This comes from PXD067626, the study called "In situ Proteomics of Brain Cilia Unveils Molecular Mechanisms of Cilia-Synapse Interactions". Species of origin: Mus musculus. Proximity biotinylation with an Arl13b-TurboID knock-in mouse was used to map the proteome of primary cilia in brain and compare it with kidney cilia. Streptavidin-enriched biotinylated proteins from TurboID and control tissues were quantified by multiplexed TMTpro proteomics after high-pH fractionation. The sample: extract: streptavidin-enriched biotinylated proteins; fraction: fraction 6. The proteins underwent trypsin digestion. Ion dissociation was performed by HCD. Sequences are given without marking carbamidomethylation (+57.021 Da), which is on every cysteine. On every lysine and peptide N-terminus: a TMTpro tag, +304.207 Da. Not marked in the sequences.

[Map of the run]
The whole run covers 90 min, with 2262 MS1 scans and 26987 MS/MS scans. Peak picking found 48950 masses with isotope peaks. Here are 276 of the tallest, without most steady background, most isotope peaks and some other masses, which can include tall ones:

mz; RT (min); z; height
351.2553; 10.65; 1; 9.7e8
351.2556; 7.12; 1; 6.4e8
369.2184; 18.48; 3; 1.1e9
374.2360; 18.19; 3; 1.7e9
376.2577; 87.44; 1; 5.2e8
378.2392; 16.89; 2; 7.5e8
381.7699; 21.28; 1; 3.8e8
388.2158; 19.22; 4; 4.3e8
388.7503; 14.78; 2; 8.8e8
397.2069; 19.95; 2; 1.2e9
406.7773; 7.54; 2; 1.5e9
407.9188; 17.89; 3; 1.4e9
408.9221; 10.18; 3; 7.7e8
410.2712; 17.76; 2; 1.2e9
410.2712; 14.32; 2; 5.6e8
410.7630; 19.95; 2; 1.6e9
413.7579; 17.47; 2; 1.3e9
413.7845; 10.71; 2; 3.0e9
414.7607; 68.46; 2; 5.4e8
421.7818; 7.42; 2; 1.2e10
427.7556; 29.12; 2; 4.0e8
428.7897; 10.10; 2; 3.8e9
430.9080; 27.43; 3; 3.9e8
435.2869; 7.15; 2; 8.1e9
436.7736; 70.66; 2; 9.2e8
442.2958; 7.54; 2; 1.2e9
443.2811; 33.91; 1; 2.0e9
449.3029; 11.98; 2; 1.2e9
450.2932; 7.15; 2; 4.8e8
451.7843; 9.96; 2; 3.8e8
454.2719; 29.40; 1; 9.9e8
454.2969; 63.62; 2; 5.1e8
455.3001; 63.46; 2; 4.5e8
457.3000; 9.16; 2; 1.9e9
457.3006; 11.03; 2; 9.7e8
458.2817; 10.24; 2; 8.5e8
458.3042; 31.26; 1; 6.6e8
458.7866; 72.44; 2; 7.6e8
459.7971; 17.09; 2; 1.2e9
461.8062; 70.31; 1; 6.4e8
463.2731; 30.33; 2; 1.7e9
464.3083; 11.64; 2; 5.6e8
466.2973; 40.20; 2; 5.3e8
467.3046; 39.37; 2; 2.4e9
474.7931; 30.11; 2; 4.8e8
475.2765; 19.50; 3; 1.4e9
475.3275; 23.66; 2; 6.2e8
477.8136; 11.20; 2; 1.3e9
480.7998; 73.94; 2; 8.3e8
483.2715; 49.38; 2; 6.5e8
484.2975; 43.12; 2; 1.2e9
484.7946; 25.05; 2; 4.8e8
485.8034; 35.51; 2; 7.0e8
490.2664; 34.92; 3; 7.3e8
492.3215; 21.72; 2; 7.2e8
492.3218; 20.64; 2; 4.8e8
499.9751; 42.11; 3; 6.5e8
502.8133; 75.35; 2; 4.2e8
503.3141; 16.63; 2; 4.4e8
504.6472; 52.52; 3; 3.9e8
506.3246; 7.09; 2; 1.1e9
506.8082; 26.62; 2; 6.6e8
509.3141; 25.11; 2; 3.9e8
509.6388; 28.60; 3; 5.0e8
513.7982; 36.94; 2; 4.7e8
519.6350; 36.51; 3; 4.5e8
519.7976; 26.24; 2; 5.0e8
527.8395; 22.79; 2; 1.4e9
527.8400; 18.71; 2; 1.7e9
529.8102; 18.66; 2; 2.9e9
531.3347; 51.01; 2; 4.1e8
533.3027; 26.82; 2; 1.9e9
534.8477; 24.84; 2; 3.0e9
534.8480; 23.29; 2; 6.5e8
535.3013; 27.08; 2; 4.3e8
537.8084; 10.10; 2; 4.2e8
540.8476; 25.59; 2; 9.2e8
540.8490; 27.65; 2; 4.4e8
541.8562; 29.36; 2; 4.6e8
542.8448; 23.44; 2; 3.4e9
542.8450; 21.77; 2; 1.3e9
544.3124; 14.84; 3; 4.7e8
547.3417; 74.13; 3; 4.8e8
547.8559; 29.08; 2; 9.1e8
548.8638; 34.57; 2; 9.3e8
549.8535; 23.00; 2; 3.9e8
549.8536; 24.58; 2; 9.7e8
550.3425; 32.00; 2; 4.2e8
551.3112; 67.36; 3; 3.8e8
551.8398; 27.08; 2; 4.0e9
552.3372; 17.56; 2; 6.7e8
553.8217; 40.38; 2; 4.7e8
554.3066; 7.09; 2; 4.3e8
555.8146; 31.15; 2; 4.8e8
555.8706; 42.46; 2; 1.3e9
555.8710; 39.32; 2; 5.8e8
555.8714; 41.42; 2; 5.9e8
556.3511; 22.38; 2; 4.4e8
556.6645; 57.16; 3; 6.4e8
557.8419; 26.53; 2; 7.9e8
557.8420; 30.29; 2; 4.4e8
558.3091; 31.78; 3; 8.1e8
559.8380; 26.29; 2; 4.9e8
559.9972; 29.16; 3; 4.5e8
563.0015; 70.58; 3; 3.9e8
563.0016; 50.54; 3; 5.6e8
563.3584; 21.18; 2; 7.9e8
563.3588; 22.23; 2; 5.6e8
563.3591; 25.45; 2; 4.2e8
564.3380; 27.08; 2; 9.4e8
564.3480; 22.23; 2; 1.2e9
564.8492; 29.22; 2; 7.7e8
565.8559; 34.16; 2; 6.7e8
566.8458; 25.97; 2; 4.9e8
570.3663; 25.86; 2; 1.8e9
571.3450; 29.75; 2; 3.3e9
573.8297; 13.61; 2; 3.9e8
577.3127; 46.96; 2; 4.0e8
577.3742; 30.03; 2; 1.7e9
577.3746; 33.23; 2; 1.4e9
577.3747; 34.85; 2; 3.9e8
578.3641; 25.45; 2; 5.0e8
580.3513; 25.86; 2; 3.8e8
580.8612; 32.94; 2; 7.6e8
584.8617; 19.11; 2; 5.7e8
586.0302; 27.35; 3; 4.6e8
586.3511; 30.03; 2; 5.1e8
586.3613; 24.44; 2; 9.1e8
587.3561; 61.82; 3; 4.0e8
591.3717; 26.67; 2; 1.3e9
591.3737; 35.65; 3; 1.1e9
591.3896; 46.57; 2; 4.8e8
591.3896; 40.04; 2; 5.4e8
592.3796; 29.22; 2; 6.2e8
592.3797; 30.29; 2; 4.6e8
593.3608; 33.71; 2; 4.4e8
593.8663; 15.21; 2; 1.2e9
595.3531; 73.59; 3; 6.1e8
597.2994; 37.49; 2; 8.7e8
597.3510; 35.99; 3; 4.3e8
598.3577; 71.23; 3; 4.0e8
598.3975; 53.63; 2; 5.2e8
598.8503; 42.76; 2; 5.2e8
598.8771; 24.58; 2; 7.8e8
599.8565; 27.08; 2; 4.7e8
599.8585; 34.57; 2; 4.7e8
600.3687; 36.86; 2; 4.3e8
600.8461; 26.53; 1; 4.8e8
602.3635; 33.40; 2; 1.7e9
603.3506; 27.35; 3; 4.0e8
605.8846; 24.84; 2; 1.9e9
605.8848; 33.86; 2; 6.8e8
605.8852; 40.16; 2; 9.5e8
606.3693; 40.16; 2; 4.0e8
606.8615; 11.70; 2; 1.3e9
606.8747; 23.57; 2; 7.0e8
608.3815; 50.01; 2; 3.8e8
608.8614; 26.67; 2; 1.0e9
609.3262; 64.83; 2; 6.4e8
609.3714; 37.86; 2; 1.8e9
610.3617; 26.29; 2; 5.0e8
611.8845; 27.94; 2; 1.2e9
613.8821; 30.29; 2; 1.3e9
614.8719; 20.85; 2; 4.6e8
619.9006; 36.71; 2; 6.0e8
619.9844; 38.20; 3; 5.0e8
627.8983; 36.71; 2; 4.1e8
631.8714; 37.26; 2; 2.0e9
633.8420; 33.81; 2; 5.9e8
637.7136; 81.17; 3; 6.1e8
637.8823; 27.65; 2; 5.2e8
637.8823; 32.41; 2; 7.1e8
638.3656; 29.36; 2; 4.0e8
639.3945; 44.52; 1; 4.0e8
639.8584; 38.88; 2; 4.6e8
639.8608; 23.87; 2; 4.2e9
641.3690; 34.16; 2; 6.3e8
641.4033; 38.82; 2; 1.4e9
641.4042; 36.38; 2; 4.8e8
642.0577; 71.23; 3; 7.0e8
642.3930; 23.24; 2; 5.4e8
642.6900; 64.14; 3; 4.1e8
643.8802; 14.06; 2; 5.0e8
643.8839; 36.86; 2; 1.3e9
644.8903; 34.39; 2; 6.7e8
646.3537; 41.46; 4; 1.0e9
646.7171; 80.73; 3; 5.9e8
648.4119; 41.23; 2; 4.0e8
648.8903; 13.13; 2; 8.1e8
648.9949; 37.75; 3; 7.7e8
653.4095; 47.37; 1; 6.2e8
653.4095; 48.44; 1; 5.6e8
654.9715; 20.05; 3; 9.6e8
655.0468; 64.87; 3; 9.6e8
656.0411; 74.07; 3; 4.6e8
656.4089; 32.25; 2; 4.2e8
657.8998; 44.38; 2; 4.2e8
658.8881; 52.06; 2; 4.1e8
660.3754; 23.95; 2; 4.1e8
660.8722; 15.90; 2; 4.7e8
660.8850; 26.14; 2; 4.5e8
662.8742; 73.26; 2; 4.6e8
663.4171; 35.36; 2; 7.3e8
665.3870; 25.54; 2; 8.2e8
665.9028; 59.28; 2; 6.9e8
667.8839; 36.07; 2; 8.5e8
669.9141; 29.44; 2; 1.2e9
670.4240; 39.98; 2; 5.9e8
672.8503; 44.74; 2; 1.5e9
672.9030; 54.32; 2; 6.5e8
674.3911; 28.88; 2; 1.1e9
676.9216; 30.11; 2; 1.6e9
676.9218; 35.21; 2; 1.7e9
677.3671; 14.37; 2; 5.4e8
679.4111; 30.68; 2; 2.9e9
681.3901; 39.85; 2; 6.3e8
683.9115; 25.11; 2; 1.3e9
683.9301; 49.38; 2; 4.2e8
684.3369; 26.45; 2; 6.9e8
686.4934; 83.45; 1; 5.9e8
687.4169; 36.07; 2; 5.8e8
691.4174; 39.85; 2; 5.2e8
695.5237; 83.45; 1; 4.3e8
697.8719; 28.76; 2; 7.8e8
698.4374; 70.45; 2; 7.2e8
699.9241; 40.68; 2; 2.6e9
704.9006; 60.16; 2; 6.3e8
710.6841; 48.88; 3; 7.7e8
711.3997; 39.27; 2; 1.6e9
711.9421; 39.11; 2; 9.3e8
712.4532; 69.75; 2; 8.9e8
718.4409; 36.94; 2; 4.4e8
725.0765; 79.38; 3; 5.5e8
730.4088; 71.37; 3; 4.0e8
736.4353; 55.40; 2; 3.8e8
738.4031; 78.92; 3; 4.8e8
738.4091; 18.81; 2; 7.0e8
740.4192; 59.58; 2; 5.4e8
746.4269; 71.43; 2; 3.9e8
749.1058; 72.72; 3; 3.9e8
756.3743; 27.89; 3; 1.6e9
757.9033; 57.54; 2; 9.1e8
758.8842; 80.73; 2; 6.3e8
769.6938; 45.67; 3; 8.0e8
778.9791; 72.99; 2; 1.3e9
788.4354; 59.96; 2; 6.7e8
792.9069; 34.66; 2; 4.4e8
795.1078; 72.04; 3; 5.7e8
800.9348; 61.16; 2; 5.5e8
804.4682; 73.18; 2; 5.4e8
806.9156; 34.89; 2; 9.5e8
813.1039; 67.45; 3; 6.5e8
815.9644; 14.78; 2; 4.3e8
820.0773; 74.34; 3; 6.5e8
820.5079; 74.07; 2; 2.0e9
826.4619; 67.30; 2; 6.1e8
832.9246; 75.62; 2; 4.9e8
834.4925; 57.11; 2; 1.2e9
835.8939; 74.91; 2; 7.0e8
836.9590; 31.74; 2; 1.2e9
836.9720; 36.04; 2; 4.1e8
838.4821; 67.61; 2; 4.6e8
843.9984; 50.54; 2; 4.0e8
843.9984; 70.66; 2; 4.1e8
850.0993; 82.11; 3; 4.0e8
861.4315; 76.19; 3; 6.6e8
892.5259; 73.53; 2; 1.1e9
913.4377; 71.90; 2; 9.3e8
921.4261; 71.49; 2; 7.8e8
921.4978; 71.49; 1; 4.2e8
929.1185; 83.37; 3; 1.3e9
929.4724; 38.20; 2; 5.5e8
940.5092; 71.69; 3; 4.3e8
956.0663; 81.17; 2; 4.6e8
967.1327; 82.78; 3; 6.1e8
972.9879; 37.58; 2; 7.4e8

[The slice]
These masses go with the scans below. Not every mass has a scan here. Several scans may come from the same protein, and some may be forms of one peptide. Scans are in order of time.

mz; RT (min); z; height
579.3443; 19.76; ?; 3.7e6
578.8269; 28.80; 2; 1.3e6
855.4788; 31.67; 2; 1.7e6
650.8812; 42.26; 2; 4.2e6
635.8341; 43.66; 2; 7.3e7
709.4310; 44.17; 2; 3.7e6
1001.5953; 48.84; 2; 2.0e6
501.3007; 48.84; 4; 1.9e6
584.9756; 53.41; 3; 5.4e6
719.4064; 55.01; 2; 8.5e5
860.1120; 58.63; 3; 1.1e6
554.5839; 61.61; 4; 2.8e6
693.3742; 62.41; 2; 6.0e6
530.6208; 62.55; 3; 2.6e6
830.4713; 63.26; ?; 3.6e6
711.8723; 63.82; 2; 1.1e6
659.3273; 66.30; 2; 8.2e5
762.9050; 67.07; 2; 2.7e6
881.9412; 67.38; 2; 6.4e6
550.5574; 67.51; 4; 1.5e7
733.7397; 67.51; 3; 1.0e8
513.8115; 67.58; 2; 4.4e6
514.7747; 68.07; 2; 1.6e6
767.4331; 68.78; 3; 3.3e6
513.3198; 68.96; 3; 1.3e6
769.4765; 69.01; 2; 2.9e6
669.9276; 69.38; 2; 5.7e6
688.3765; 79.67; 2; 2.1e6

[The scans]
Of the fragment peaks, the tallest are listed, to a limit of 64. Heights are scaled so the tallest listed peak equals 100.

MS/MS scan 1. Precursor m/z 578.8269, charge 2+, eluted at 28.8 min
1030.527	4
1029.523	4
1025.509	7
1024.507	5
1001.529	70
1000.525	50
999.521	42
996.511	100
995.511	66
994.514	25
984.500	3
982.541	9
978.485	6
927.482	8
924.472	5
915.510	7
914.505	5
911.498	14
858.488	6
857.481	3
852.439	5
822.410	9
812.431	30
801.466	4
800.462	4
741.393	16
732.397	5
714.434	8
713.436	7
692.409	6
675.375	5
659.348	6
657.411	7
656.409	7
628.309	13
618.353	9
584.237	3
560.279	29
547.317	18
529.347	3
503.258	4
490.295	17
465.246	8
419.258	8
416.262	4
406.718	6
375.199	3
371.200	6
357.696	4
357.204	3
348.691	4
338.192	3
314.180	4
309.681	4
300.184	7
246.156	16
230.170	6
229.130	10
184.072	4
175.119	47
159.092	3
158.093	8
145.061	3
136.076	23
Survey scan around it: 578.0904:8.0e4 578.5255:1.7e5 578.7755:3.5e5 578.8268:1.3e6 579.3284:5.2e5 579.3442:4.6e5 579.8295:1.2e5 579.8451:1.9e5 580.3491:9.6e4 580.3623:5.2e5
Peak labels:
| m/z | ion |
|---|---|
| 175.119 | y(1) |
| 246.156 | y(2) |
| 416.262 | y(4) |
| 529.347 | y(5) |
| 692.409 | y(6) |
| 465.246 | b(1) |
| 628.309 | b(2) |
| 741.393 | b(3) |
| 812.431 | b(4) |
| 911.498 | b(5) |
| 982.541 | b(6) |
| 158.093 | y(1)-NH3 |
| 229.130 | y(2)-NH3 |
| 338.192 | y(6)-NH3^2+ |
| 136.076 | immonium Y |
Peptide candidates:
1. CYIAVAR, probability 99%
Source protein: Heat shock 70 kDa protein 4L (Hspa4l, P48722) (or a close relative)

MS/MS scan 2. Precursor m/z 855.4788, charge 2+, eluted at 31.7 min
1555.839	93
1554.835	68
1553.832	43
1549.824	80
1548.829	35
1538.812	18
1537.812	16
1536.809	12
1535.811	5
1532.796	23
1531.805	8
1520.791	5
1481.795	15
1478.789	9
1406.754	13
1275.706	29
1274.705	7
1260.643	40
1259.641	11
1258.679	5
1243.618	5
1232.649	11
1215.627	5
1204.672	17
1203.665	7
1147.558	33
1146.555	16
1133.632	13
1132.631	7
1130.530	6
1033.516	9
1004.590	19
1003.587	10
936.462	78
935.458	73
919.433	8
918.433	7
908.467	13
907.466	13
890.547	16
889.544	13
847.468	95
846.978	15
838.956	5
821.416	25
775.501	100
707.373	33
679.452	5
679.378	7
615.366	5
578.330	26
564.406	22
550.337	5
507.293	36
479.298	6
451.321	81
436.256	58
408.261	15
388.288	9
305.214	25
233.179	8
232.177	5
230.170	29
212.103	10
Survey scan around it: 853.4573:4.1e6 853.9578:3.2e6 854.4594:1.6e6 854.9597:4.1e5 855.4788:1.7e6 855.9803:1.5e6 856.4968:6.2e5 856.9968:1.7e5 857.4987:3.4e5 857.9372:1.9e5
Peak labels:
| m/z | ion |
|---|---|
| 451.321 | y(1) |
| 564.406 | y(2) |
| 775.501 | y(4) |
| 889.544 | y(5) |
| 1003.587 | y(6) |
| 1132.631 | y(7) |
| 1203.665 | y(8) |
| 1274.705 | y(9) |
| 436.256 | b(1) |
| 507.293 | b(2) |
| 578.330 | b(3) |
| 707.373 | b(4) |
| 821.416 | b(5) |
| 935.458 | b(6) |
| 1146.555 | b(8) |
| 1259.641 | b(9) |
| 918.433 | b(6)-NH3 |
| 408.261 | a(1) |
| 479.298 | a(2) |
| 550.337 | a(3) |
| 679.378 | a(4) |
| 907.466 | a(6) |
| 305.214 | intact tag |
| 908.467 | a(6) 13C |
| 936.462 | b(6) 13C |
Peptide candidates:
1. MAAENNPNIK, probability 99%
Source protein: Neurexin-3 (Nrxn3, Q6P9K9)

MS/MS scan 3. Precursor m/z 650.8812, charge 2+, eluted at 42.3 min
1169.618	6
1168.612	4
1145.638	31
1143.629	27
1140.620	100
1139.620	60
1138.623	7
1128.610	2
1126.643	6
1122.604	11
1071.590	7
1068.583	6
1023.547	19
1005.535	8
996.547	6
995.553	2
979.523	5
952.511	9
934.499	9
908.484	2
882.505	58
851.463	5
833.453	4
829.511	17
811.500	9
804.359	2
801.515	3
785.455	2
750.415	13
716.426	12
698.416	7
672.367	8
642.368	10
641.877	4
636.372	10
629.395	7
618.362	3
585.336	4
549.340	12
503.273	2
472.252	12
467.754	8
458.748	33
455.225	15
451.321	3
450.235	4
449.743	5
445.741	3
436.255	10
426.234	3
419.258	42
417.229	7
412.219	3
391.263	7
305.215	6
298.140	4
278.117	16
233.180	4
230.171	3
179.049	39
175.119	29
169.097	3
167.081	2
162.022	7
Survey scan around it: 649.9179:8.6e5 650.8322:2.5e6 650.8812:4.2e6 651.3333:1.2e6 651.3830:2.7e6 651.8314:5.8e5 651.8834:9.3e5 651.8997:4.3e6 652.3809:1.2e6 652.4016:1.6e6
Peak labels:
| m/z | ion |
|---|---|
| 175.119 | y(1) |
| 472.252 | y(4) |
| 585.336 | y(5) |
| 672.367 | y(6) |
| 785.455 | y(7) |
| 882.505 | y(8) |
| 419.258 | b(1) |
| 629.395 | b(3) |
| 716.426 | b(4) |
| 829.511 | b(5) |
| 1126.643 | b(8) |
| 455.225 | y(4)-NH3 |
| 698.416 | b(4)-H2O |
| 811.500 | b(5)-H2O |
| 391.263 | a(1) |
| 801.515 | a(5) |
| 641.877 | precursor-H2O^2+ |
| 642.368 | precursor-NH3^2+ |
| 298.140 | int(PAE) |
| 305.215 | intact tag |
Peptide candidates:
1. NPLSLPAER, probability 99%
Source protein: Son of sevenless homolog 1 (Sos1, Q62245)

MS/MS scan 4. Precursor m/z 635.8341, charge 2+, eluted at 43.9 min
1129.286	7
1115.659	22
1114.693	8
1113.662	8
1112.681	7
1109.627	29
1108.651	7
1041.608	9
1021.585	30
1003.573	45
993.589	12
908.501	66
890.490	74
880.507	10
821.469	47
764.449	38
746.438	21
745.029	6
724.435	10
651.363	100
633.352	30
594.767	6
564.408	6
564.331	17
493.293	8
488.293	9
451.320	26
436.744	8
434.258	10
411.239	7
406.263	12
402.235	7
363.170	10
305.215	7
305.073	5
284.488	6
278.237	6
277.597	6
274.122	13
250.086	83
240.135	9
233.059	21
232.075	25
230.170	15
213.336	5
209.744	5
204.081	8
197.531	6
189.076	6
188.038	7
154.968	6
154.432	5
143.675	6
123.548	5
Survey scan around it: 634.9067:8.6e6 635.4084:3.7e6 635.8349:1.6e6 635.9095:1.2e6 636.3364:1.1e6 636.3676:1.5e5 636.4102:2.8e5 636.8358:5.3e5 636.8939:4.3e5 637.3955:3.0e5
Peak labels: nothing assigned
Peptide candidates: unassigned

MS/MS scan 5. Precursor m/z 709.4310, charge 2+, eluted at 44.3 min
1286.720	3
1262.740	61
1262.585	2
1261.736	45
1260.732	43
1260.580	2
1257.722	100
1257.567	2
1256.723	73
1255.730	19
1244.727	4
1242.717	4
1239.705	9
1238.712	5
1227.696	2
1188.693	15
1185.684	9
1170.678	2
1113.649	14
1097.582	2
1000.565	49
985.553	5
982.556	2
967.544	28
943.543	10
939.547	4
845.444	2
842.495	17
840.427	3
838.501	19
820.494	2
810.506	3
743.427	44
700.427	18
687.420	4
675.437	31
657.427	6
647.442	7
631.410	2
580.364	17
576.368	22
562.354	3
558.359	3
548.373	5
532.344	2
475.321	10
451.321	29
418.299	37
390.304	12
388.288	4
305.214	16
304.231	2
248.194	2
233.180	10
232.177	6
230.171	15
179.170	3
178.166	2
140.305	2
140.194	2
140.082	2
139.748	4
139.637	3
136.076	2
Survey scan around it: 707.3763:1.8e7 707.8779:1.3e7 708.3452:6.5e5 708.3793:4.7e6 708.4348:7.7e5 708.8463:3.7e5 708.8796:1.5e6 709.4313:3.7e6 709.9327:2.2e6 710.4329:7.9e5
Peak labels:
| m/z | ion |
|---|---|
| 451.321 | y(1) |
| 580.364 | y(2) |
| 743.427 | y(3) |
| 842.495 | y(4) |
| 943.543 | y(5) |
| 1000.565 | y(6) |
| 418.299 | b(1) |
| 475.321 | b(2) |
| 576.368 | b(3) |
| 675.437 | b(4) |
| 838.501 | b(5) |
| 967.544 | b(6) |
| 562.354 | y(2)-H2O |
| 982.556 | y(6)-H2O |
| 558.359 | b(3)-H2O |
| 657.427 | b(4)-H2O |
| 820.494 | b(5)-H2O |
| 390.304 | a(1) |
| 548.373 | a(3) |
| 647.442 | a(4) |
| 810.506 | a(5) |
| 939.547 | a(6) |
| 700.427 | precursor-H2O^2+ |
| 136.076 | immonium Y |
| 305.214 | intact tag |
Peptide candidates:
1. LGTVYEK, probability 99%
Source protein: Heat shock 70 kDa protein 4L (Hspa4l, P48722)

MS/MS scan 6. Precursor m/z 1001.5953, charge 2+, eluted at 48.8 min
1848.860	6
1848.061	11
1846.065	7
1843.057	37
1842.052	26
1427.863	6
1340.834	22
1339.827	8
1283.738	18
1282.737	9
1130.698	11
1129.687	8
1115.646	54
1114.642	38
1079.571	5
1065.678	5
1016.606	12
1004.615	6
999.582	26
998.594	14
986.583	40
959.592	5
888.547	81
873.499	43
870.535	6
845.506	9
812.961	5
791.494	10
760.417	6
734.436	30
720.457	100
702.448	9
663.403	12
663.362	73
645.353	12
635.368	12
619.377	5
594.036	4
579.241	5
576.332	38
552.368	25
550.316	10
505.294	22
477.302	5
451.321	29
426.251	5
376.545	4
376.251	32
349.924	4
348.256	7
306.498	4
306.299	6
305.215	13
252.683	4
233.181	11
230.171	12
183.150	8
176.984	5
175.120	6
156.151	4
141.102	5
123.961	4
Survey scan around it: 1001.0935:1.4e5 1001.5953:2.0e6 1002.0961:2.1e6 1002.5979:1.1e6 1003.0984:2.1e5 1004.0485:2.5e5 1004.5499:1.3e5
Peak labels:
| m/z | ion |
|---|---|
| 451.321 | y(1) |
| 552.368 | y(2) |
| 720.457 | y(4) |
| 791.494 | y(5) |
| 888.547 | y(6) |
| 1016.606 | y(7) |
| 1129.687 | y(8) |
| 1339.827 | y(10) |
| 376.251 | b(1) |
| 505.294 | b(2) |
| 576.332 | b(3) |
| 663.362 | b(4) |
| 760.417 | b(5) |
| 873.499 | b(6) |
| 986.583 | b(7) |
| 1114.642 | b(8) |
| 1282.737 | b(10) |
| 702.448 | y(4)-H2O |
| 870.535 | y(6)-H2O |
| 998.594 | y(7)-H2O |
| 999.582 | y(7)-NH3 |
| 645.353 | b(4)-H2O |
| 348.256 | a(1) |
| 477.302 | a(2) |
| 635.368 | a(4) |
| 845.506 | a(6) |
| 305.215 | intact tag |
| 1130.698 | y(8) 13C |
Peptide candidates:
1. AEASPIIQPAPATK, probability 99%
Source protein: Ubiquitin carboxyl-terminal hydrolase 8 (Usp8, Q80U87)

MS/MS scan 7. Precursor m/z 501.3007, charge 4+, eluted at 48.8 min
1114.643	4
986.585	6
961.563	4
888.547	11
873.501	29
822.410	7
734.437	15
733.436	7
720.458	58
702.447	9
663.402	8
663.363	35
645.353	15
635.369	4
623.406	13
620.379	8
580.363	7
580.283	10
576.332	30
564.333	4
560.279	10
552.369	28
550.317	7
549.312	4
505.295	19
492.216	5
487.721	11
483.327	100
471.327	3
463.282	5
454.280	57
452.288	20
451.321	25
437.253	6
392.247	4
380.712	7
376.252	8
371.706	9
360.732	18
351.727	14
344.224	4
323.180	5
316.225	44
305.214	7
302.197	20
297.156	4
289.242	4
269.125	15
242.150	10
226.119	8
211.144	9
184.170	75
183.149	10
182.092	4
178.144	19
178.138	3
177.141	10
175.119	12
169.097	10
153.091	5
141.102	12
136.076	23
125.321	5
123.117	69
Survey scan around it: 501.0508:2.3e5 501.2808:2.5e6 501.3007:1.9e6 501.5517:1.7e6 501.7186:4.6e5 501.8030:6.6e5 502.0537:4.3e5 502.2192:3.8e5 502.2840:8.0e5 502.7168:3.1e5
Same neutral mass as scan 6, in a different charge state and at about the same time. The peaks in common include that scan's b(4), b(6), b(7), b(8), y(1), y(2), y(4) and y(6).
Peak labels:
| m/z | ion |
|---|---|
| 451.321 | y(1) |
| 552.369 | y(2) |
| 623.406 | y(3) |
| 720.458 | y(4) |
| 360.732 | y(4)^2+ |
| 888.547 | y(6) |
| 376.252 | b(1) |
| 505.295 | b(2) |
| 576.332 | b(3) |
| 663.363 | b(4) |
| 873.501 | b(6) |
| 986.585 | b(7) |
| 1114.643 | b(8) |
| 702.447 | y(4)-H2O |
| 351.727 | y(4)-H2O^2+ |
| 645.353 | b(4)-H2O |
| 635.369 | a(4) |
| 297.156 | int(QPA) |
| 452.288 | int(PIIQ) |
| 620.379 | int(PIIQPA) |
| 305.214 | intact tag |
Peptide candidates:
1. AEASPIIQPAPATK, probability 99%
Source protein: Ubiquitin carboxyl-terminal hydrolase 8 (Usp8, Q80U87)

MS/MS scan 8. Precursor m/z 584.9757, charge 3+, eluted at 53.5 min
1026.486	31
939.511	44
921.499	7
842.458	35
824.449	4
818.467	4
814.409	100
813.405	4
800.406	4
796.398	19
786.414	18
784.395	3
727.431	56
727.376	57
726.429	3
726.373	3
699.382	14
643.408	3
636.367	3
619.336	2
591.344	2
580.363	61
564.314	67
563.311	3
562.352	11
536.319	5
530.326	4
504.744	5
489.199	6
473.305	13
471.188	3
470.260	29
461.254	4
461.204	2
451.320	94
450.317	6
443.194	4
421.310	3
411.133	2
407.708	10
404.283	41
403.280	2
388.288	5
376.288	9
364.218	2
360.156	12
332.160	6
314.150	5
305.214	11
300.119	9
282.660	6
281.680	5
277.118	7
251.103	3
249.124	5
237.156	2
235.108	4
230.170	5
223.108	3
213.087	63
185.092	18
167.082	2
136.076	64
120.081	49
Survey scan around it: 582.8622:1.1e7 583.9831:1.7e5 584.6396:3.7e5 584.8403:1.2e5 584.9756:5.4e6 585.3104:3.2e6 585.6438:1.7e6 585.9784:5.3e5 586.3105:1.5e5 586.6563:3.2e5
Peak labels:
| m/z | ion |
|---|---|
| 451.320 | y(1) |
| 580.363 | y(2) |
| 727.431 | y(3) |
| 364.218 | y(3)^2+ |
| 842.458 | y(4) |
| 939.511 | y(5) |
| 470.260 | y(5)^2+ |
| 404.283 | b(1) |
| 564.314 | b(2) |
| 727.376 | b(3) |
| 814.409 | b(4) |
| 1026.486 | b(6) |
| 562.352 | y(2)-H2O |
| 281.680 | y(2)-H2O^2+ |
| 824.449 | y(4)-H2O |
| 921.499 | y(5)-H2O |
| 461.254 | y(5)-H2O^2+ |
| 796.398 | b(4)-H2O |
| 376.288 | a(1) |
| 536.319 | a(2) |
| 699.382 | a(3) |
| 786.414 | a(4) |
| 167.082 | int(SP-H2O) |
| 185.092 | int(SP) |
| 213.087 | int(PD) |
| 223.108 | int(YS-CO) |
| 249.124 | int(FE-CO) |
| 251.103 | int(YS) |
| 277.118 | int(FE) |
| 300.119 | int(SPD) |
| 360.156 | int(PDF) |
| 411.133 | int(CYS) |
| 489.199 | int(PDFE) |
| 120.081 | immonium F |
| 136.076 | immonium Y |
| 305.214 | intact tag |
Peptide candidates:
1. VCYSPDFEK, probability 99%
Source protein: Glutathione S-transferase Mu 2 (Gstm2, P15626) (or a close relative)

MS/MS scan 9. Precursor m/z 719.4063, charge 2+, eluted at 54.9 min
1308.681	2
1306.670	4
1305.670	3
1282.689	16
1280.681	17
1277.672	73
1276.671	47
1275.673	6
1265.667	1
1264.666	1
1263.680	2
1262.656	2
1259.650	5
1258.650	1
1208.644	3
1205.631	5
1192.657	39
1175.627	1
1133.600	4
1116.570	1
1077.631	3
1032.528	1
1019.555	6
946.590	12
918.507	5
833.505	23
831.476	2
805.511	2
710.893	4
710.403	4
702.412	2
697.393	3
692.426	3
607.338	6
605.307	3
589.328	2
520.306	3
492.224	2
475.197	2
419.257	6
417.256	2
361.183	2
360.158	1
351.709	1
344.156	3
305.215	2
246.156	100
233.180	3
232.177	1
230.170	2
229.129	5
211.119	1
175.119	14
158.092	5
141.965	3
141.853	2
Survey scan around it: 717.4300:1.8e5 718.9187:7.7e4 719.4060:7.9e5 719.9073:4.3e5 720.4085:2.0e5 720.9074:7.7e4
Peak labels:
| m/z | ion |
|---|---|
| 175.119 | y(1) |
| 246.156 | y(2) |
| 361.183 | y(3) |
| 492.224 | y(4) |
| 605.307 | y(5) |
| 831.476 | y(7) |
| 918.507 | y(8) |
| 1019.555 | y(9) |
| 419.257 | b(1) |
| 520.306 | b(2) |
| 607.338 | b(3) |
| 833.505 | b(5) |
| 946.590 | b(6) |
| 1077.631 | b(7) |
| 1192.657 | b(8) |
| 158.092 | y(1)-NH3 |
| 229.129 | y(2)-NH3 |
| 344.156 | y(3)-NH3 |
| 475.197 | y(4)-NH3 |
| 589.328 | b(3)-H2O |
| 702.412 | b(4)-H2O |
| 1175.627 | b(8)-NH3 |
| 805.511 | a(5) |
| 710.403 | precursor-H2O^2+ |
| 710.893 | precursor-NH3^2+ |
| 360.158 | int(IMD) |
| 305.215 | intact tag |
Peptide candidates:
1. NTSLIIMDAR, probability 99%
Source protein: Ubiquitin carboxyl-terminal hydrolase 8 (Usp8, Q80U87)

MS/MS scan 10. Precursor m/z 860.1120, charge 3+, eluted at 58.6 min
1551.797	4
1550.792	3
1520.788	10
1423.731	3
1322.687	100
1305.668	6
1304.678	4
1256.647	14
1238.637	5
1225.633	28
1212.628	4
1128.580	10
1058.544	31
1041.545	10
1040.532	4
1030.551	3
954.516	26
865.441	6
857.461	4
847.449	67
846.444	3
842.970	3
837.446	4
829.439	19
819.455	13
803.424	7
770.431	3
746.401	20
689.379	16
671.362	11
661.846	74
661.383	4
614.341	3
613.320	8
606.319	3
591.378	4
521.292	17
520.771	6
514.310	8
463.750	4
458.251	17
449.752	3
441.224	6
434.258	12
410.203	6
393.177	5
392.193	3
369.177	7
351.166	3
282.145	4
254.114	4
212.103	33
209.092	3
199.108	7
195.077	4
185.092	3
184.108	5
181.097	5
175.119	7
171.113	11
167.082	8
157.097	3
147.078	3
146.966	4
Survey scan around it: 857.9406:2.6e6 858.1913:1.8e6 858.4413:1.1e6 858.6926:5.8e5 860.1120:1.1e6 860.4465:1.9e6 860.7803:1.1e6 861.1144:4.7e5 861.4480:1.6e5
Peak labels:
| m/z | ion |
|---|---|
| 175.119 | y(1) |
| 458.251 | y(3) |
| 614.341 | y(5) |
| 671.362 | y(6) |
| 770.431 | y(7) |
| 857.461 | y(8) |
| 954.516 | y(9) |
| 1041.545 | y(10) |
| 1128.580 | y(11) |
| 1225.633 | y(12) |
| 613.320 | y(12)^2+ |
| 1322.687 | y(13) |
| 661.846 | y(13)^2+ |
| 1423.731 | y(14) |
| 1520.788 | y(15) |
| 434.258 | b(1) |
| 521.292 | b(2) |
| 689.379 | b(4) |
| 746.401 | b(5) |
| 847.449 | b(6) |
| 1058.544 | b(8) |
| 1256.647 | b(10) |
| 441.224 | y(3)-NH3 |
| 1304.678 | y(13)-H2O |
| 1305.668 | y(13)-NH3 |
| 829.439 | b(6)-H2O |
| 1040.532 | b(8)-H2O |
| 1238.637 | b(10)-H2O |
| 661.383 | a(4) |
| 819.455 | a(6) |
| 1030.551 | a(8) |
| 157.097 | int(VG) |
| 167.082 | int(SP-H2O) |
| 171.113 | int(TP-CO) |
| 181.097 | int(TP-H2O) |
| 184.108 | int(PN-CO) |
| 185.092 | int(SP) |
| 199.108 | int(TP) |
| 212.103 | int(PN) |
| 282.145 | int(PPS) |
| 369.177 | int(PPSS) |
| 410.203 | int(TPNP) |
Peptide candidates:
1. ESPAGTPNPTPPSSPSVGGVPWR, probability 99%
Source protein: Serine/threonine-protein kinase BRSK2 (Brsk2, Q69Z98)

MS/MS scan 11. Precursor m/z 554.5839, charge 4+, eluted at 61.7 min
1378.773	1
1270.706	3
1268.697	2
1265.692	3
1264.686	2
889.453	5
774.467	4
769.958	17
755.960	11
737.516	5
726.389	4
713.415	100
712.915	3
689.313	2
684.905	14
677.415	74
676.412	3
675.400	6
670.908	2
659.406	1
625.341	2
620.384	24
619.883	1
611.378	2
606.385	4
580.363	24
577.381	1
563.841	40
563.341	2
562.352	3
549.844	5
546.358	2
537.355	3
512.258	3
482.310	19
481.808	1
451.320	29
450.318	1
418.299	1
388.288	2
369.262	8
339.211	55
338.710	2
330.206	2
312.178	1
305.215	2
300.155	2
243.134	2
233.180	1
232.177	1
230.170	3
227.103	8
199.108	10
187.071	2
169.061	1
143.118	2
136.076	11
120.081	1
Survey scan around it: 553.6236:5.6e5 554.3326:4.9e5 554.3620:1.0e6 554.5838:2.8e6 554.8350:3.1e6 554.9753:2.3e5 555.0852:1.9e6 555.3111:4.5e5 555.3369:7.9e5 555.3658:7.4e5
Peak labels:
| m/z | ion |
|---|---|
| 451.320 | y(1) |
| 580.363 | y(2) |
| 677.415 | y(3) |
| 339.211 | y(3)^2+ |
| 737.516 | b(1) |
| 369.262 | b(1)^2+ |
| 482.310 | b(3)^2+ |
| 563.841 | b(4)^2+ |
| 620.384 | b(5)^2+ |
| 684.905 | b(6)^2+ |
| 713.415 | b(7)^2+ |
| 769.958 | b(8)^2+ |
| 562.352 | y(2)-H2O |
| 563.341 | y(2)-NH3 |
| 659.406 | y(3)-H2O |
| 330.206 | y(3)-H2O^2+ |
| 611.378 | b(5)-H2O^2+ |
| 169.061 | int(EG-H2O) |
| 187.071 | int(EG) |
| 199.108 | int(PE-CO) |
| 227.103 | int(PE) |
| 243.134 | int(LE) |
| 300.155 | int(LEG) |
| 689.313 | int(PEYLEG) |
| 136.076 | immonium Y |
| 305.215 | intact tag |
Peptide candidates:
1. KPEYLEGLPEK, probability 99%
Source protein: Glutathione S-transferase Mu 2 (Gstm2, P15626)

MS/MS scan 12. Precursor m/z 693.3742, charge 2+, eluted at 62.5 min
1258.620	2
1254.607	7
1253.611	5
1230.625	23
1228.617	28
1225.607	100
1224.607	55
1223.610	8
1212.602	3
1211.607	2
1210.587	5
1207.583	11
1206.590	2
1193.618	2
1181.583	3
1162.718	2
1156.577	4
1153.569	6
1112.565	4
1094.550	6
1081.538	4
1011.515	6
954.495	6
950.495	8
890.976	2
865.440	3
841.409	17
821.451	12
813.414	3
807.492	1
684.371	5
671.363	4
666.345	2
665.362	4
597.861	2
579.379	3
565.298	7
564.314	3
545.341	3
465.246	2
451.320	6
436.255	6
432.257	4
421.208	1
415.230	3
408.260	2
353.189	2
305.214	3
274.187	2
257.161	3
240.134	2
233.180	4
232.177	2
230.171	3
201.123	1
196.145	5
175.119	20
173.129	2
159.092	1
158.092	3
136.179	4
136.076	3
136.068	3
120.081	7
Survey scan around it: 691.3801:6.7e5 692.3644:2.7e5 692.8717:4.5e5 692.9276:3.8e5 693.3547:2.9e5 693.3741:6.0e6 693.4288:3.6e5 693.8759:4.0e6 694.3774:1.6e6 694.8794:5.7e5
Peak labels:
| m/z | ion |
|---|---|
| 175.119 | y(1) |
| 274.187 | y(2) |
| 432.257 | y(4) |
| 545.341 | y(5) |
| 821.451 | y(7) |
| 950.495 | y(8) |
| 436.255 | b(1) |
| 565.298 | b(2) |
| 841.409 | b(4) |
| 954.495 | b(5) |
| 1011.515 | b(6) |
| 1112.565 | b(7) |
| 158.092 | y(1)-NH3 |
| 257.161 | y(2)-NH3 |
| 415.230 | y(4)-NH3 |
| 1094.550 | b(7)-H2O |
| 1193.618 | b(8)-H2O |
| 408.260 | a(1) |
| 666.345 | a(3) |
| 813.414 | a(4) |
| 684.371 | precursor-H2O^2+ |
| 120.081 | immonium F |
| 305.214 | intact tag |
Peptide candidates:
1. MEEFIGTVR, probability 99%
Source protein: Son of sevenless homolog 1 (Sos1, Q62245)

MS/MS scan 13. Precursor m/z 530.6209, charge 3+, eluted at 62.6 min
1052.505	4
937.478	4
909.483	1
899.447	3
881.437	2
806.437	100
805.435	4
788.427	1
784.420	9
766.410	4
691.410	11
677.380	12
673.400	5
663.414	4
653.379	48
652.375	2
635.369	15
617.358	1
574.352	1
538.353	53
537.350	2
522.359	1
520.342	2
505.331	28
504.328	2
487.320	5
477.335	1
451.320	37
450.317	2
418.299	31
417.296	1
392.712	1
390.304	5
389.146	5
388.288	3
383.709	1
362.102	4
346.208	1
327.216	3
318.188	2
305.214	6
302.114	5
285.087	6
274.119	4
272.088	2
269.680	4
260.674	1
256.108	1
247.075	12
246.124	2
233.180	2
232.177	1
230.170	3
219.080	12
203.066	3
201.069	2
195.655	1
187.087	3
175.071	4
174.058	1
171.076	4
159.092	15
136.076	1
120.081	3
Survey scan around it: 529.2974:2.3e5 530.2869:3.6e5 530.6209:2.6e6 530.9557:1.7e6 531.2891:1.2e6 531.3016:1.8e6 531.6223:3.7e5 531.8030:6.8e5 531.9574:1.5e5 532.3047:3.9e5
Peak labels:
| m/z | ion |
|---|---|
| 451.320 | y(1) |
| 538.353 | y(2) |
| 269.680 | y(2)^2+ |
| 653.379 | y(3) |
| 784.420 | y(4) |
| 392.712 | y(4)^2+ |
| 899.447 | y(5) |
| 418.299 | b(1) |
| 505.331 | b(2) |
| 691.410 | b(3) |
| 806.437 | b(4) |
| 937.478 | b(5) |
| 1052.505 | b(6) |
| 520.342 | y(2)-H2O |
| 260.674 | y(2)-H2O^2+ |
| 635.369 | y(3)-H2O |
| 318.188 | y(3)-H2O^2+ |
| 766.410 | y(4)-H2O |
| 383.709 | y(4)-H2O^2+ |
| 881.437 | y(5)-H2O |
| 487.320 | b(2)-H2O |
| 673.400 | b(3)-H2O |
| 788.427 | b(4)-H2O |
| 390.304 | a(1) |
| 477.335 | a(2) |
| 663.414 | a(3) |
| 909.483 | a(5) |
| 175.071 | int(DS-CO) |
| 203.066 | int(DS) |
| 219.080 | int(DM-CO) |
| 246.124 | int(SW-CO) |
| 247.075 | int(DM) |
| 256.108 | int(SW-H2O) |
| 274.119 | int(SW) |
| 302.114 | int(WD) |
| 362.102 | int(DMD) |
| 389.146 | int(SWD) |
| 159.092 | immonium W |
| 305.214 | intact tag |
Peptide candidates:
1. ISWDMDSK, probability 99%
Source protein: Phytanoyl-CoA hydroxylase-interacting protein-like (Phyhipl, Q8BGT8)

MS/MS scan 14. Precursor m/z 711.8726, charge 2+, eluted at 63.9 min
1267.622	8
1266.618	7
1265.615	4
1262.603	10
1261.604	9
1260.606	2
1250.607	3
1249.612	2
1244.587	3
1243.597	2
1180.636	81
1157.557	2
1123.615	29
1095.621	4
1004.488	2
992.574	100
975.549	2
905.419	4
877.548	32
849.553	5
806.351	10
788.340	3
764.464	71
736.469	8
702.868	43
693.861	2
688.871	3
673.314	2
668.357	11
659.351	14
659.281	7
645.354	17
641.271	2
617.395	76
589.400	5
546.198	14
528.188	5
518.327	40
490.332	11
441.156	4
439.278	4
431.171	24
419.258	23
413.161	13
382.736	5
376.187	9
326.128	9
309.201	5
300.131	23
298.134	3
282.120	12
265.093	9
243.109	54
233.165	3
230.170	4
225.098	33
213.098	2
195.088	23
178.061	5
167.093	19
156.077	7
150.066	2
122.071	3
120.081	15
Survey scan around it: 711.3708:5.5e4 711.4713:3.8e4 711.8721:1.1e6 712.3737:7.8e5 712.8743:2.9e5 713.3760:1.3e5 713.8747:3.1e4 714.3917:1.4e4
Peak labels:
| m/z | ion |
|---|---|
| 243.109 | y(2) |
| 300.131 | y(3) |
| 431.171 | y(4) |
| 546.198 | y(5) |
| 659.281 | y(6) |
| 806.351 | y(7) |
| 905.419 | y(8) |
| 1004.488 | y(9) |
| 419.258 | b(1) |
| 518.327 | b(2) |
| 617.395 | b(3) |
| 764.464 | b(4) |
| 877.548 | b(5) |
| 992.574 | b(6) |
| 1123.615 | b(7) |
| 1180.636 | b(8) |
| 659.351 | b(9)^2+ |
| 225.098 | y(2)-H2O |
| 282.120 | y(3)-H2O |
| 413.161 | y(4)-H2O |
| 528.188 | y(5)-H2O |
| 641.271 | y(6)-H2O |
| 788.340 | y(7)-H2O |
| 975.549 | b(6)-NH3 |
| 490.332 | a(2) |
| 589.400 | a(3) |
| 736.469 | a(4) |
| 849.553 | a(5) |
| 1095.621 | a(7) |
| 702.868 | precursor-H2O^2+ |
| 167.093 | int(GH-CO) |
| 195.088 | int(GH) |
| 326.128 | int(MGH) |
| 376.187 | int(FID) |
| 441.156 | int(DMGH) |
| 120.081 | immonium F |
Peptide candidates:
1. NVVFIDMGHS, probability 99%
Source protein: Heat shock 70 kDa protein 4L (Hspa4l, P48722)

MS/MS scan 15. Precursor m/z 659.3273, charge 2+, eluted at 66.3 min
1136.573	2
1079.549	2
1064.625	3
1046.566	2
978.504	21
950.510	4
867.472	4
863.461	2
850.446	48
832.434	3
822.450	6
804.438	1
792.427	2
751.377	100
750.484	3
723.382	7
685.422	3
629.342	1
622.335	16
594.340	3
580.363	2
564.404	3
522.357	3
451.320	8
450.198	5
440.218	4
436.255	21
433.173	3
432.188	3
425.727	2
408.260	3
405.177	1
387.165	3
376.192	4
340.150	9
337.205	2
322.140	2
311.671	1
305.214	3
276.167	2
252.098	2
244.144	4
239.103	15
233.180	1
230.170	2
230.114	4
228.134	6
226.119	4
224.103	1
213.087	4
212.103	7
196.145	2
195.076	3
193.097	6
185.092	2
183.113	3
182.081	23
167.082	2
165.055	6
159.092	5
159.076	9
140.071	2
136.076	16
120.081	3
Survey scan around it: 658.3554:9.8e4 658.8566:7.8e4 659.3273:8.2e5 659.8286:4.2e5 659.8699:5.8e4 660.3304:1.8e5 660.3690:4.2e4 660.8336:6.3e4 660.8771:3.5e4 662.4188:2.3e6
Peak labels:
| m/z | ion |
|---|---|
| 182.081 | y(1) |
| 239.103 | y(2) |
| 340.150 | y(3) |
| 436.255 | b(1) |
| 622.335 | b(2) |
| 751.377 | b(3) |
| 850.446 | b(4) |
| 978.504 | b(5) |
| 1079.549 | b(6) |
| 1136.573 | b(7) |
| 322.140 | y(3)-H2O |
| 450.198 | y(4)-H2O |
| 832.434 | b(4)-H2O |
| 408.260 | a(1) |
| 594.340 | a(2) |
| 723.382 | a(3) |
| 822.450 | a(4) |
| 950.510 | a(5) |
| 159.076 | int(TG) |
| 212.103 | int(QT-H2O) |
| 228.134 | int(VQ) |
| 230.114 | int(QT) |
| 136.076 | immonium Y |
| 159.092 | immonium W |
| 305.214 | intact tag |
Peptide candidates:
1. MWEVQTGY, probability 99%
Source protein: Platelet-activating factor acetylhydrolase IB subunit beta (Pafah1b1, P63005)

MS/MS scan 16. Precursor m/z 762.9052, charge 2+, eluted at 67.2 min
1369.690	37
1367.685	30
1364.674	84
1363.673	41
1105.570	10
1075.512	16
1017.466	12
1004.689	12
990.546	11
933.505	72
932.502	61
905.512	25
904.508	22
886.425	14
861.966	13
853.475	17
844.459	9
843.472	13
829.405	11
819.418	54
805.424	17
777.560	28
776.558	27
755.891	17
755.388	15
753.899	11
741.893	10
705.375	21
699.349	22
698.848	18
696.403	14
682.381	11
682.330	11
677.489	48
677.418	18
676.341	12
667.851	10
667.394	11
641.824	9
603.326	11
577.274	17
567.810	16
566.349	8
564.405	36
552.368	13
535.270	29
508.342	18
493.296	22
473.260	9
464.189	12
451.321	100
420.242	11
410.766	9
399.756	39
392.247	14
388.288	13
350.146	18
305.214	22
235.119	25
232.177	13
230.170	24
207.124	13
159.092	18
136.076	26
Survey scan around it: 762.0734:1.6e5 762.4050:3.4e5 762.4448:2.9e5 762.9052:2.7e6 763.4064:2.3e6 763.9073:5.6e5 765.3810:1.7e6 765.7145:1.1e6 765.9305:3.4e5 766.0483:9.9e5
Peak labels:
| m/z | ion |
|---|---|
| 451.321 | y(1) |
| 508.342 | y(2) |
| 696.403 | y(4) |
| 843.472 | y(5) |
| 990.546 | y(6) |
| 1105.570 | y(7) |
| 420.242 | b(1) |
| 535.270 | b(2) |
| 682.330 | b(3) |
| 829.405 | b(4) |
| 886.425 | b(5) |
| 1017.466 | b(6) |
| 392.247 | a(1) |
| 753.899 | precursor-H2O^2+ |
| 305.214 | intact tag |
Peptide candidates:
1. DDFFGMGK, probability 99%
Source protein: C-Jun-amino-terminal kinase-interacting protein 3 (Mapk8ip3, Q9ESN9)

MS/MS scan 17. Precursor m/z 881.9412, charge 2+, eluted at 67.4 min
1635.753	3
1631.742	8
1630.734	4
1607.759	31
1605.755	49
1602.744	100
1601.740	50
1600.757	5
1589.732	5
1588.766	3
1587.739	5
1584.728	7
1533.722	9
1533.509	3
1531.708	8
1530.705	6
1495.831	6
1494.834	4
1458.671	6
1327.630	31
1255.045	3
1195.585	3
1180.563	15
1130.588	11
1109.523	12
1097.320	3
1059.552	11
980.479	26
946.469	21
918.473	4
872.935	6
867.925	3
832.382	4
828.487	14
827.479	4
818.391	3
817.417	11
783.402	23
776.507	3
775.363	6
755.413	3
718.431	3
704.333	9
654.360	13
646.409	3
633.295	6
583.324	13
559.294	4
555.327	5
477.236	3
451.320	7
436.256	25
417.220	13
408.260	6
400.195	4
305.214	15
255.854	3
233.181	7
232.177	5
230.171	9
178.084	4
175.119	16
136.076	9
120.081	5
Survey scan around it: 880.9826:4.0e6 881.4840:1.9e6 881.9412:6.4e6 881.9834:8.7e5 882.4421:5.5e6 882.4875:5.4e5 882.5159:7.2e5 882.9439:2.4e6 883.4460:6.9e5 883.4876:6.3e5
Peak labels:
| m/z | ion |
|---|---|
| 175.119 | y(1) |
| 417.220 | y(3) |
| 633.295 | y(5) |
| 704.333 | y(6) |
| 817.417 | y(7) |
| 980.479 | y(8) |
| 1109.523 | y(9) |
| 1180.563 | y(10) |
| 1327.630 | y(11) |
| 436.256 | b(1) |
| 583.324 | b(2) |
| 654.360 | b(3) |
| 783.402 | b(4) |
| 946.469 | b(5) |
| 1059.552 | b(6) |
| 1130.588 | b(7) |
| 1588.766 | b(11) |
| 400.195 | y(3)-NH3 |
| 408.260 | a(1) |
| 555.327 | a(2) |
| 755.413 | a(4) |
| 918.473 | a(5) |
| 872.935 | precursor-H2O^2+ |
| 477.236 | int(AEYL) |
| 120.081 | immonium F |
| 136.076 | immonium Y |
| 305.214 | intact tag |
Peptide candidates:
1. MFAEYLASENQR, probability 99%
Source protein: Coatomer subunit epsilon (Cope, O89079)

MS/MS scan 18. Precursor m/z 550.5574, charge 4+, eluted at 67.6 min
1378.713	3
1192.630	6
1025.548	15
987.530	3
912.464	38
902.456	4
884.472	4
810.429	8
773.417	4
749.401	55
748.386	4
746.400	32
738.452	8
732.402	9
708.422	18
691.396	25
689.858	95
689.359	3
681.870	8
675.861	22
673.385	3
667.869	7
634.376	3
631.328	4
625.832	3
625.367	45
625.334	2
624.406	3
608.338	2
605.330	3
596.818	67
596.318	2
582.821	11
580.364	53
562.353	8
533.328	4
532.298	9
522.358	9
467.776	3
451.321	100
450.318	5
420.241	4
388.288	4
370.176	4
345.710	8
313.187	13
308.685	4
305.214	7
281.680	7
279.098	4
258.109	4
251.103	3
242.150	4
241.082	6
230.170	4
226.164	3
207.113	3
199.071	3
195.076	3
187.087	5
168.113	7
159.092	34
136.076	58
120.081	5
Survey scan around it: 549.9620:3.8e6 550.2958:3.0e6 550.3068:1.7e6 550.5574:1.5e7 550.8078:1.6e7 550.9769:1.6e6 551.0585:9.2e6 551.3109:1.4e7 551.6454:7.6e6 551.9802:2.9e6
Peak labels:
| m/z | ion |
|---|---|
| 451.321 | y(1) |
| 226.164 | y(1)^2+ |
| 580.364 | y(2) |
| 708.422 | y(3) |
| 467.776 | b(5)^2+ |
| 532.298 | b(6)^2+ |
| 1192.630 | b(7) |
| 596.818 | b(7)^2+ |
| 1378.713 | b(8) |
| 689.858 | b(8)^2+ |
| 746.400 | b(9)^2+ |
| 810.429 | b(10)^2+ |
| 562.353 | y(2)-H2O |
| 281.680 | y(2)-H2O^2+ |
| 691.396 | y(3)-NH3 |
| 345.710 | y(3)-H2O^2+ |
| 242.150 | int(LQ) |
| 258.109 | int(QE) |
| 136.076 | immonium Y |
| 159.092 | immonium W |
| 305.214 | intact tag |
Peptide candidates:
1. YNRPVEEWLQEK, probability 99%
Source protein: Neurexin-3 (Nrxn3, Q6P9K9)

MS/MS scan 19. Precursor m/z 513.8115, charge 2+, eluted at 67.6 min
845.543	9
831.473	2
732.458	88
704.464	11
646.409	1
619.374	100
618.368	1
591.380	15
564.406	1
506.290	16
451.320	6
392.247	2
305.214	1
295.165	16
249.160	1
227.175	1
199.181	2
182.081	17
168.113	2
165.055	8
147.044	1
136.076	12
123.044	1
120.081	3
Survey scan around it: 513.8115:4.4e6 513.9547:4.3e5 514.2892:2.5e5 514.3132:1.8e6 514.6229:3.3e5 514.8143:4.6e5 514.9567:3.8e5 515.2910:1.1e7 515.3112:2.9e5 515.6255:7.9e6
Peak labels:
| m/z | ion |
|---|---|
| 182.081 | y(1) |
| 295.165 | y(2) |
| 392.247 | b(1) |
| 506.290 | b(3) |
| 619.374 | b(4) |
| 732.458 | b(5) |
| 845.543 | b(6) |
| 591.380 | a(4) |
| 704.464 | a(5) |
| 199.181 | int(LI-CO) |
| 227.175 | int(LI) |
| 136.076 | immonium Y |
| 305.214 | intact tag |
Peptide candidates:
1. SGGLILY, probability 98%
Source protein: Neurexin-3 (Nrxn3, Q6P9K9) (or a close relative)

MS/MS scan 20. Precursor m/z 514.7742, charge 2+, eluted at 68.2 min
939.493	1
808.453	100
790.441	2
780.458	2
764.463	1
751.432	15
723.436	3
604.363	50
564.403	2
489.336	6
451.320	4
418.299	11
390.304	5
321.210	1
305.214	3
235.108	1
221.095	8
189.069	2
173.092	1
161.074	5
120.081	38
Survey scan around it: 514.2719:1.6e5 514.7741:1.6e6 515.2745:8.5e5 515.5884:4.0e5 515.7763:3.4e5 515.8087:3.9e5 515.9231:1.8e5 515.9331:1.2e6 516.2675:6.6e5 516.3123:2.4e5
Peak labels:
| m/z | ion |
|---|---|
| 221.095 | y(2) |
| 418.299 | b(1) |
| 489.336 | b(2) |
| 604.363 | b(3) |
| 751.432 | b(4) |
| 808.453 | b(5) |
| 939.493 | b(6) |
| 790.441 | b(5)-H2O |
| 390.304 | a(1) |
| 723.436 | a(4) |
| 780.458 | a(5) |
| 161.074 | int(GM-CO) |
| 189.069 | int(GM) |
| 120.081 | immonium F |
| 305.214 | intact tag |
Peptide candidates:
1. IADFGMA, probability 99%
Source protein: Serine/threonine-protein kinase BRSK2 (Brsk2, Q69Z98) (or a close relative)

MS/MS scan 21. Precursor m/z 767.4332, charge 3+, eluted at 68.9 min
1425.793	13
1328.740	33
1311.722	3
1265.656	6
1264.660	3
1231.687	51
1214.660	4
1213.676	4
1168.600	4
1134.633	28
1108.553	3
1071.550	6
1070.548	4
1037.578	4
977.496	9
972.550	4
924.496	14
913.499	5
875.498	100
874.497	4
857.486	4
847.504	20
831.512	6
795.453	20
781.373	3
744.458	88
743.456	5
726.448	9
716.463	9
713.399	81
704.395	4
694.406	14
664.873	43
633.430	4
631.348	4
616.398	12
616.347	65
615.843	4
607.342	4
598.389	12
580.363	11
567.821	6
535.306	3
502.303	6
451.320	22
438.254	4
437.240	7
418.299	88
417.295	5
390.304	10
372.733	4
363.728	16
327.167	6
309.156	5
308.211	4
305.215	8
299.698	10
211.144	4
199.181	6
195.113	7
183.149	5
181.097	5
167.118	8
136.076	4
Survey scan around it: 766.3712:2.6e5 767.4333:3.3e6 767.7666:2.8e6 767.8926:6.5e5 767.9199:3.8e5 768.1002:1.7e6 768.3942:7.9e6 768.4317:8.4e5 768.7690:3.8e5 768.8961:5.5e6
Peak labels:
| m/z | ion |
|---|---|
| 451.320 | y(1) |
| 580.363 | y(2) |
| 694.406 | y(3) |
| 795.453 | y(4) |
| 924.496 | y(5) |
| 1037.578 | y(6) |
| 1134.633 | y(7) |
| 567.821 | y(7)^2+ |
| 1231.687 | y(8) |
| 616.347 | y(8)^2+ |
| 1328.740 | y(9) |
| 664.873 | y(9)^2+ |
| 1425.793 | y(10) |
| 713.399 | y(10)^2+ |
| 418.299 | b(1) |
| 616.398 | b(3) |
| 744.458 | b(4) |
| 875.498 | b(5) |
| 972.550 | b(6) |
| 1213.676 | y(8)-H2O |
| 1214.660 | y(8)-NH3 |
| 607.342 | y(8)-H2O^2+ |
| 1311.722 | y(9)-NH3 |
| 704.395 | y(10)-H2O^2+ |
| 598.389 | b(3)-H2O |
| 726.448 | b(4)-H2O |
| 857.486 | b(5)-H2O |
| 390.304 | a(1) |
| 716.463 | a(4) |
| 847.504 | a(5) |
| 167.118 | int(PP-CO) |
| 183.149 | int(PI-CO) |
| 195.113 | int(PP) |
| 211.144 | int(PI) |
| 309.156 | int(PTQ-H2O) |
| 327.167 | int(PTQ) |
| 437.240 | int(PPIE) |
| 502.303 | int(PPPPI) |
| 631.348 | int(PPPPIE) |
| 305.215 | intact tag |
Peptide candidates:
1. LPTQMPPPPIETNEK, probability 99%
Source protein: Ubiquitin carboxyl-terminal hydrolase 8 (Usp8, Q80U87)

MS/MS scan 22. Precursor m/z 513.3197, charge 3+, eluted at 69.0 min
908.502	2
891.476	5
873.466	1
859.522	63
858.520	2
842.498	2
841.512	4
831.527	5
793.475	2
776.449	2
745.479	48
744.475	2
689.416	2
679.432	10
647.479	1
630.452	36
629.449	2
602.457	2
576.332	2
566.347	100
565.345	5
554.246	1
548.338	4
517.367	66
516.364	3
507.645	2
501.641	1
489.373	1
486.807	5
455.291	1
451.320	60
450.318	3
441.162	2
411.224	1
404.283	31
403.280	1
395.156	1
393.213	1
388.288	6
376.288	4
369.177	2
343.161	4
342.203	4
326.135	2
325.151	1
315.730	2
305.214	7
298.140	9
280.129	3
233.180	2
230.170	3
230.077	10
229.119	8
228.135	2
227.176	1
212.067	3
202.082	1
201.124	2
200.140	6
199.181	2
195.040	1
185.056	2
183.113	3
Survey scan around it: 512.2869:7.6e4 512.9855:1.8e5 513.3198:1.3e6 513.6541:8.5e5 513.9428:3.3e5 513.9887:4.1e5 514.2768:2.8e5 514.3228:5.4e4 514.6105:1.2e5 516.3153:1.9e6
Peak labels:
| m/z | ion |
|---|---|
| 451.320 | y(1) |
| 566.347 | y(2) |
| 679.432 | y(3) |
| 793.475 | y(4) |
| 908.502 | y(5) |
| 404.283 | b(1) |
| 517.367 | b(2) |
| 630.452 | b(3) |
| 745.479 | b(4) |
| 859.522 | b(5) |
| 548.338 | y(2)-H2O |
| 776.449 | y(4)-NH3 |
| 891.476 | y(5)-NH3 |
| 841.512 | b(5)-H2O |
| 842.498 | b(5)-NH3 |
| 376.288 | a(1) |
| 489.373 | a(2) |
| 602.457 | a(3) |
| 831.527 | a(5) |
| 507.645 | precursor-NH3^3+ |
| 199.181 | int(LL-CO) |
| 200.140 | int(NL-CO) |
| 201.124 | int(LD-CO) |
| 202.082 | int(DN-CO) |
| 227.176 | int(LL) |
| 228.135 | int(NL) |
| 229.119 | int(LD) |
| 230.077 | int(DN) |
| 342.203 | int(LLD) |
| 343.161 | int(LDN) |
| 305.214 | intact tag |
Peptide candidates:
1. VLLDNLDK, probability 99%
Source protein: Mitochondrial inner membrane m-AAA protease component paraplegin (Spg7, Q3ULF4)

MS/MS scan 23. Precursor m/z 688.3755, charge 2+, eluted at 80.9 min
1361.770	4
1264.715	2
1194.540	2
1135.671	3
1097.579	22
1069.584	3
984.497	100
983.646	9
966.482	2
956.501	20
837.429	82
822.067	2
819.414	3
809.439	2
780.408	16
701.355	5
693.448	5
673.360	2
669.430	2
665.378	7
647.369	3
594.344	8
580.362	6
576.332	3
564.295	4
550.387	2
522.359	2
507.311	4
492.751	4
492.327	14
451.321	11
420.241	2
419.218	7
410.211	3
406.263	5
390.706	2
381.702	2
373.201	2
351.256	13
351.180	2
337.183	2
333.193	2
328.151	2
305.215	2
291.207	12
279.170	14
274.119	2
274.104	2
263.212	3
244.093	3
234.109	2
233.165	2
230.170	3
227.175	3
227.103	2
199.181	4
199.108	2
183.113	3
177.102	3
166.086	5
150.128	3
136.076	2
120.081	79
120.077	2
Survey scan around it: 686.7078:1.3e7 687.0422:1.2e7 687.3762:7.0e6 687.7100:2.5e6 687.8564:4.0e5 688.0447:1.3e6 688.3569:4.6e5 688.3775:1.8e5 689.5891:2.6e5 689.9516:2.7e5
Peak labels:
| m/z | ion |
|---|---|
| 166.086 | y(1) |
| 279.170 | y(2) |
| 406.263 | b(1) |
| 507.311 | b(2) |
| 594.344 | b(3) |
| 665.378 | b(4) |
| 780.408 | b(5) |
| 837.429 | b(6) |
| 984.497 | b(7) |
| 1097.579 | b(8) |
| 576.332 | b(3)-H2O |
| 647.369 | b(4)-H2O |
| 819.414 | b(6)-H2O |
| 966.482 | b(7)-H2O |
| 956.501 | a(7) |
| 1069.584 | a(8) |
| 199.181 | int(IL-CO) |
| 227.175 | int(IL) |
| 244.093 | int(ADG) |
| 274.104 | int(SAD) |
| 120.081 | immonium F |
| 305.215 | intact tag |
Peptide candidates:
1. TTSADGFILF, probability 99%
Source protein: Neurexin-3 (Nrxn3, Q6P9K9)

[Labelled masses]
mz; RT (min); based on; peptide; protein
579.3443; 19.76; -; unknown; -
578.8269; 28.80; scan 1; CYIAVAR; Hspa4l (or a close relative)
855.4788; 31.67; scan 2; MAAENNPNIK; Nrxn3
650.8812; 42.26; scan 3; NPLSLPAER; Sos1
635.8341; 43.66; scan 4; unknown; -
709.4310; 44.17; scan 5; LGTVYEK; Hspa4l
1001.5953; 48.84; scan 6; AEASPIIQPAPATK; Usp8
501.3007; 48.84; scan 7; AEASPIIQPAPATK; Usp8
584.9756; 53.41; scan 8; VCYSPDFEK; Gstm2 (or a close relative)
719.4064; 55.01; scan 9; NTSLIIMDAR; Usp8
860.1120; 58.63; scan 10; ESPAGTPNPTPPSSPSVGGVPWR; Brsk2
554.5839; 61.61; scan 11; KPEYLEGLPEK; Gstm2
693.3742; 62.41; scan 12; MEEFIGTVR; Sos1
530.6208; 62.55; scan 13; ISWDMDSK; Phyhipl
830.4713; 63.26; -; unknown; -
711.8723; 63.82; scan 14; NVVFIDMGHS; Hspa4l
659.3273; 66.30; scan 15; MWEVQTGY; Pafah1b1
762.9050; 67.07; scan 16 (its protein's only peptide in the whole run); DDFFGMGK; Mapk8ip3 (rests on one peptide)
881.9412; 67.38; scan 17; MFAEYLASENQR; Cope
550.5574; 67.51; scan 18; YNRPVEEWLQEK; Nrxn3
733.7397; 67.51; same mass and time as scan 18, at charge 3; YNRPVEEWLQEK; Nrxn3
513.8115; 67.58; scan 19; SGGLILY; Nrxn3 (or a close relative)
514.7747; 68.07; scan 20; IADFGMA; Brsk2 (or a close relative)
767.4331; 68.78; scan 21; LPTQMPPPPIETNEK; Usp8
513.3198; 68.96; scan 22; VLLDNLDK; Spg7
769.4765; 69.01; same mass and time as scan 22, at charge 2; VLLDNLDK; Spg7
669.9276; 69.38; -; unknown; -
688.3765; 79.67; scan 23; TTSADGFILF; Nrxn3

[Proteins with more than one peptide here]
- Scans 1, 5 and 14: 3 peptides of Heat shock 70 kDa protein 4L (Hspa4l, P48722). These scans cover residues 13-19, 197-206 and 635-641 of its 838 residues. 1 of the peptides could also come from a close relative.
- Scans 2, 18, 19 and 23: 4 peptides of Neurexin-3 (Nrxn3, Q6P9K9). These scans cover residues 901-910, 1097-1103, 1224-1235 and 1276-1285 of its 1571 residues. 1 of the peptides could also come from a close relative.
- Scans 3 and 12: 2 peptides of Son of sevenless homolog 1 (Sos1, Q62245). These scans cover residues 101-109 and 714-722 of its 1319 residues.
- Scans 6, 7, 9 and 21: 3 peptides of Ubiquitin carboxyl-terminal hydrolase 8 (Usp8, Q80U87). These scans cover residues 196-205, 347-361 and 389-402 of its 1080 residues.
- Scans 8 and 11: 2 peptides of Glutathione S-transferase Mu 2 (Gstm2, P15626). These scans cover residues 114-122 and 124-134 of its 218 residues. 1 of the peptides could also come from a close relative.
- Scans 10 and 20: 2 peptides of Serine/threonine-protein kinase BRSK2 (Brsk2, Q69Z98). These scans cover residues 158-164 and 455-477 of its 735 residues. 1 of the peptides could also come from a close relative.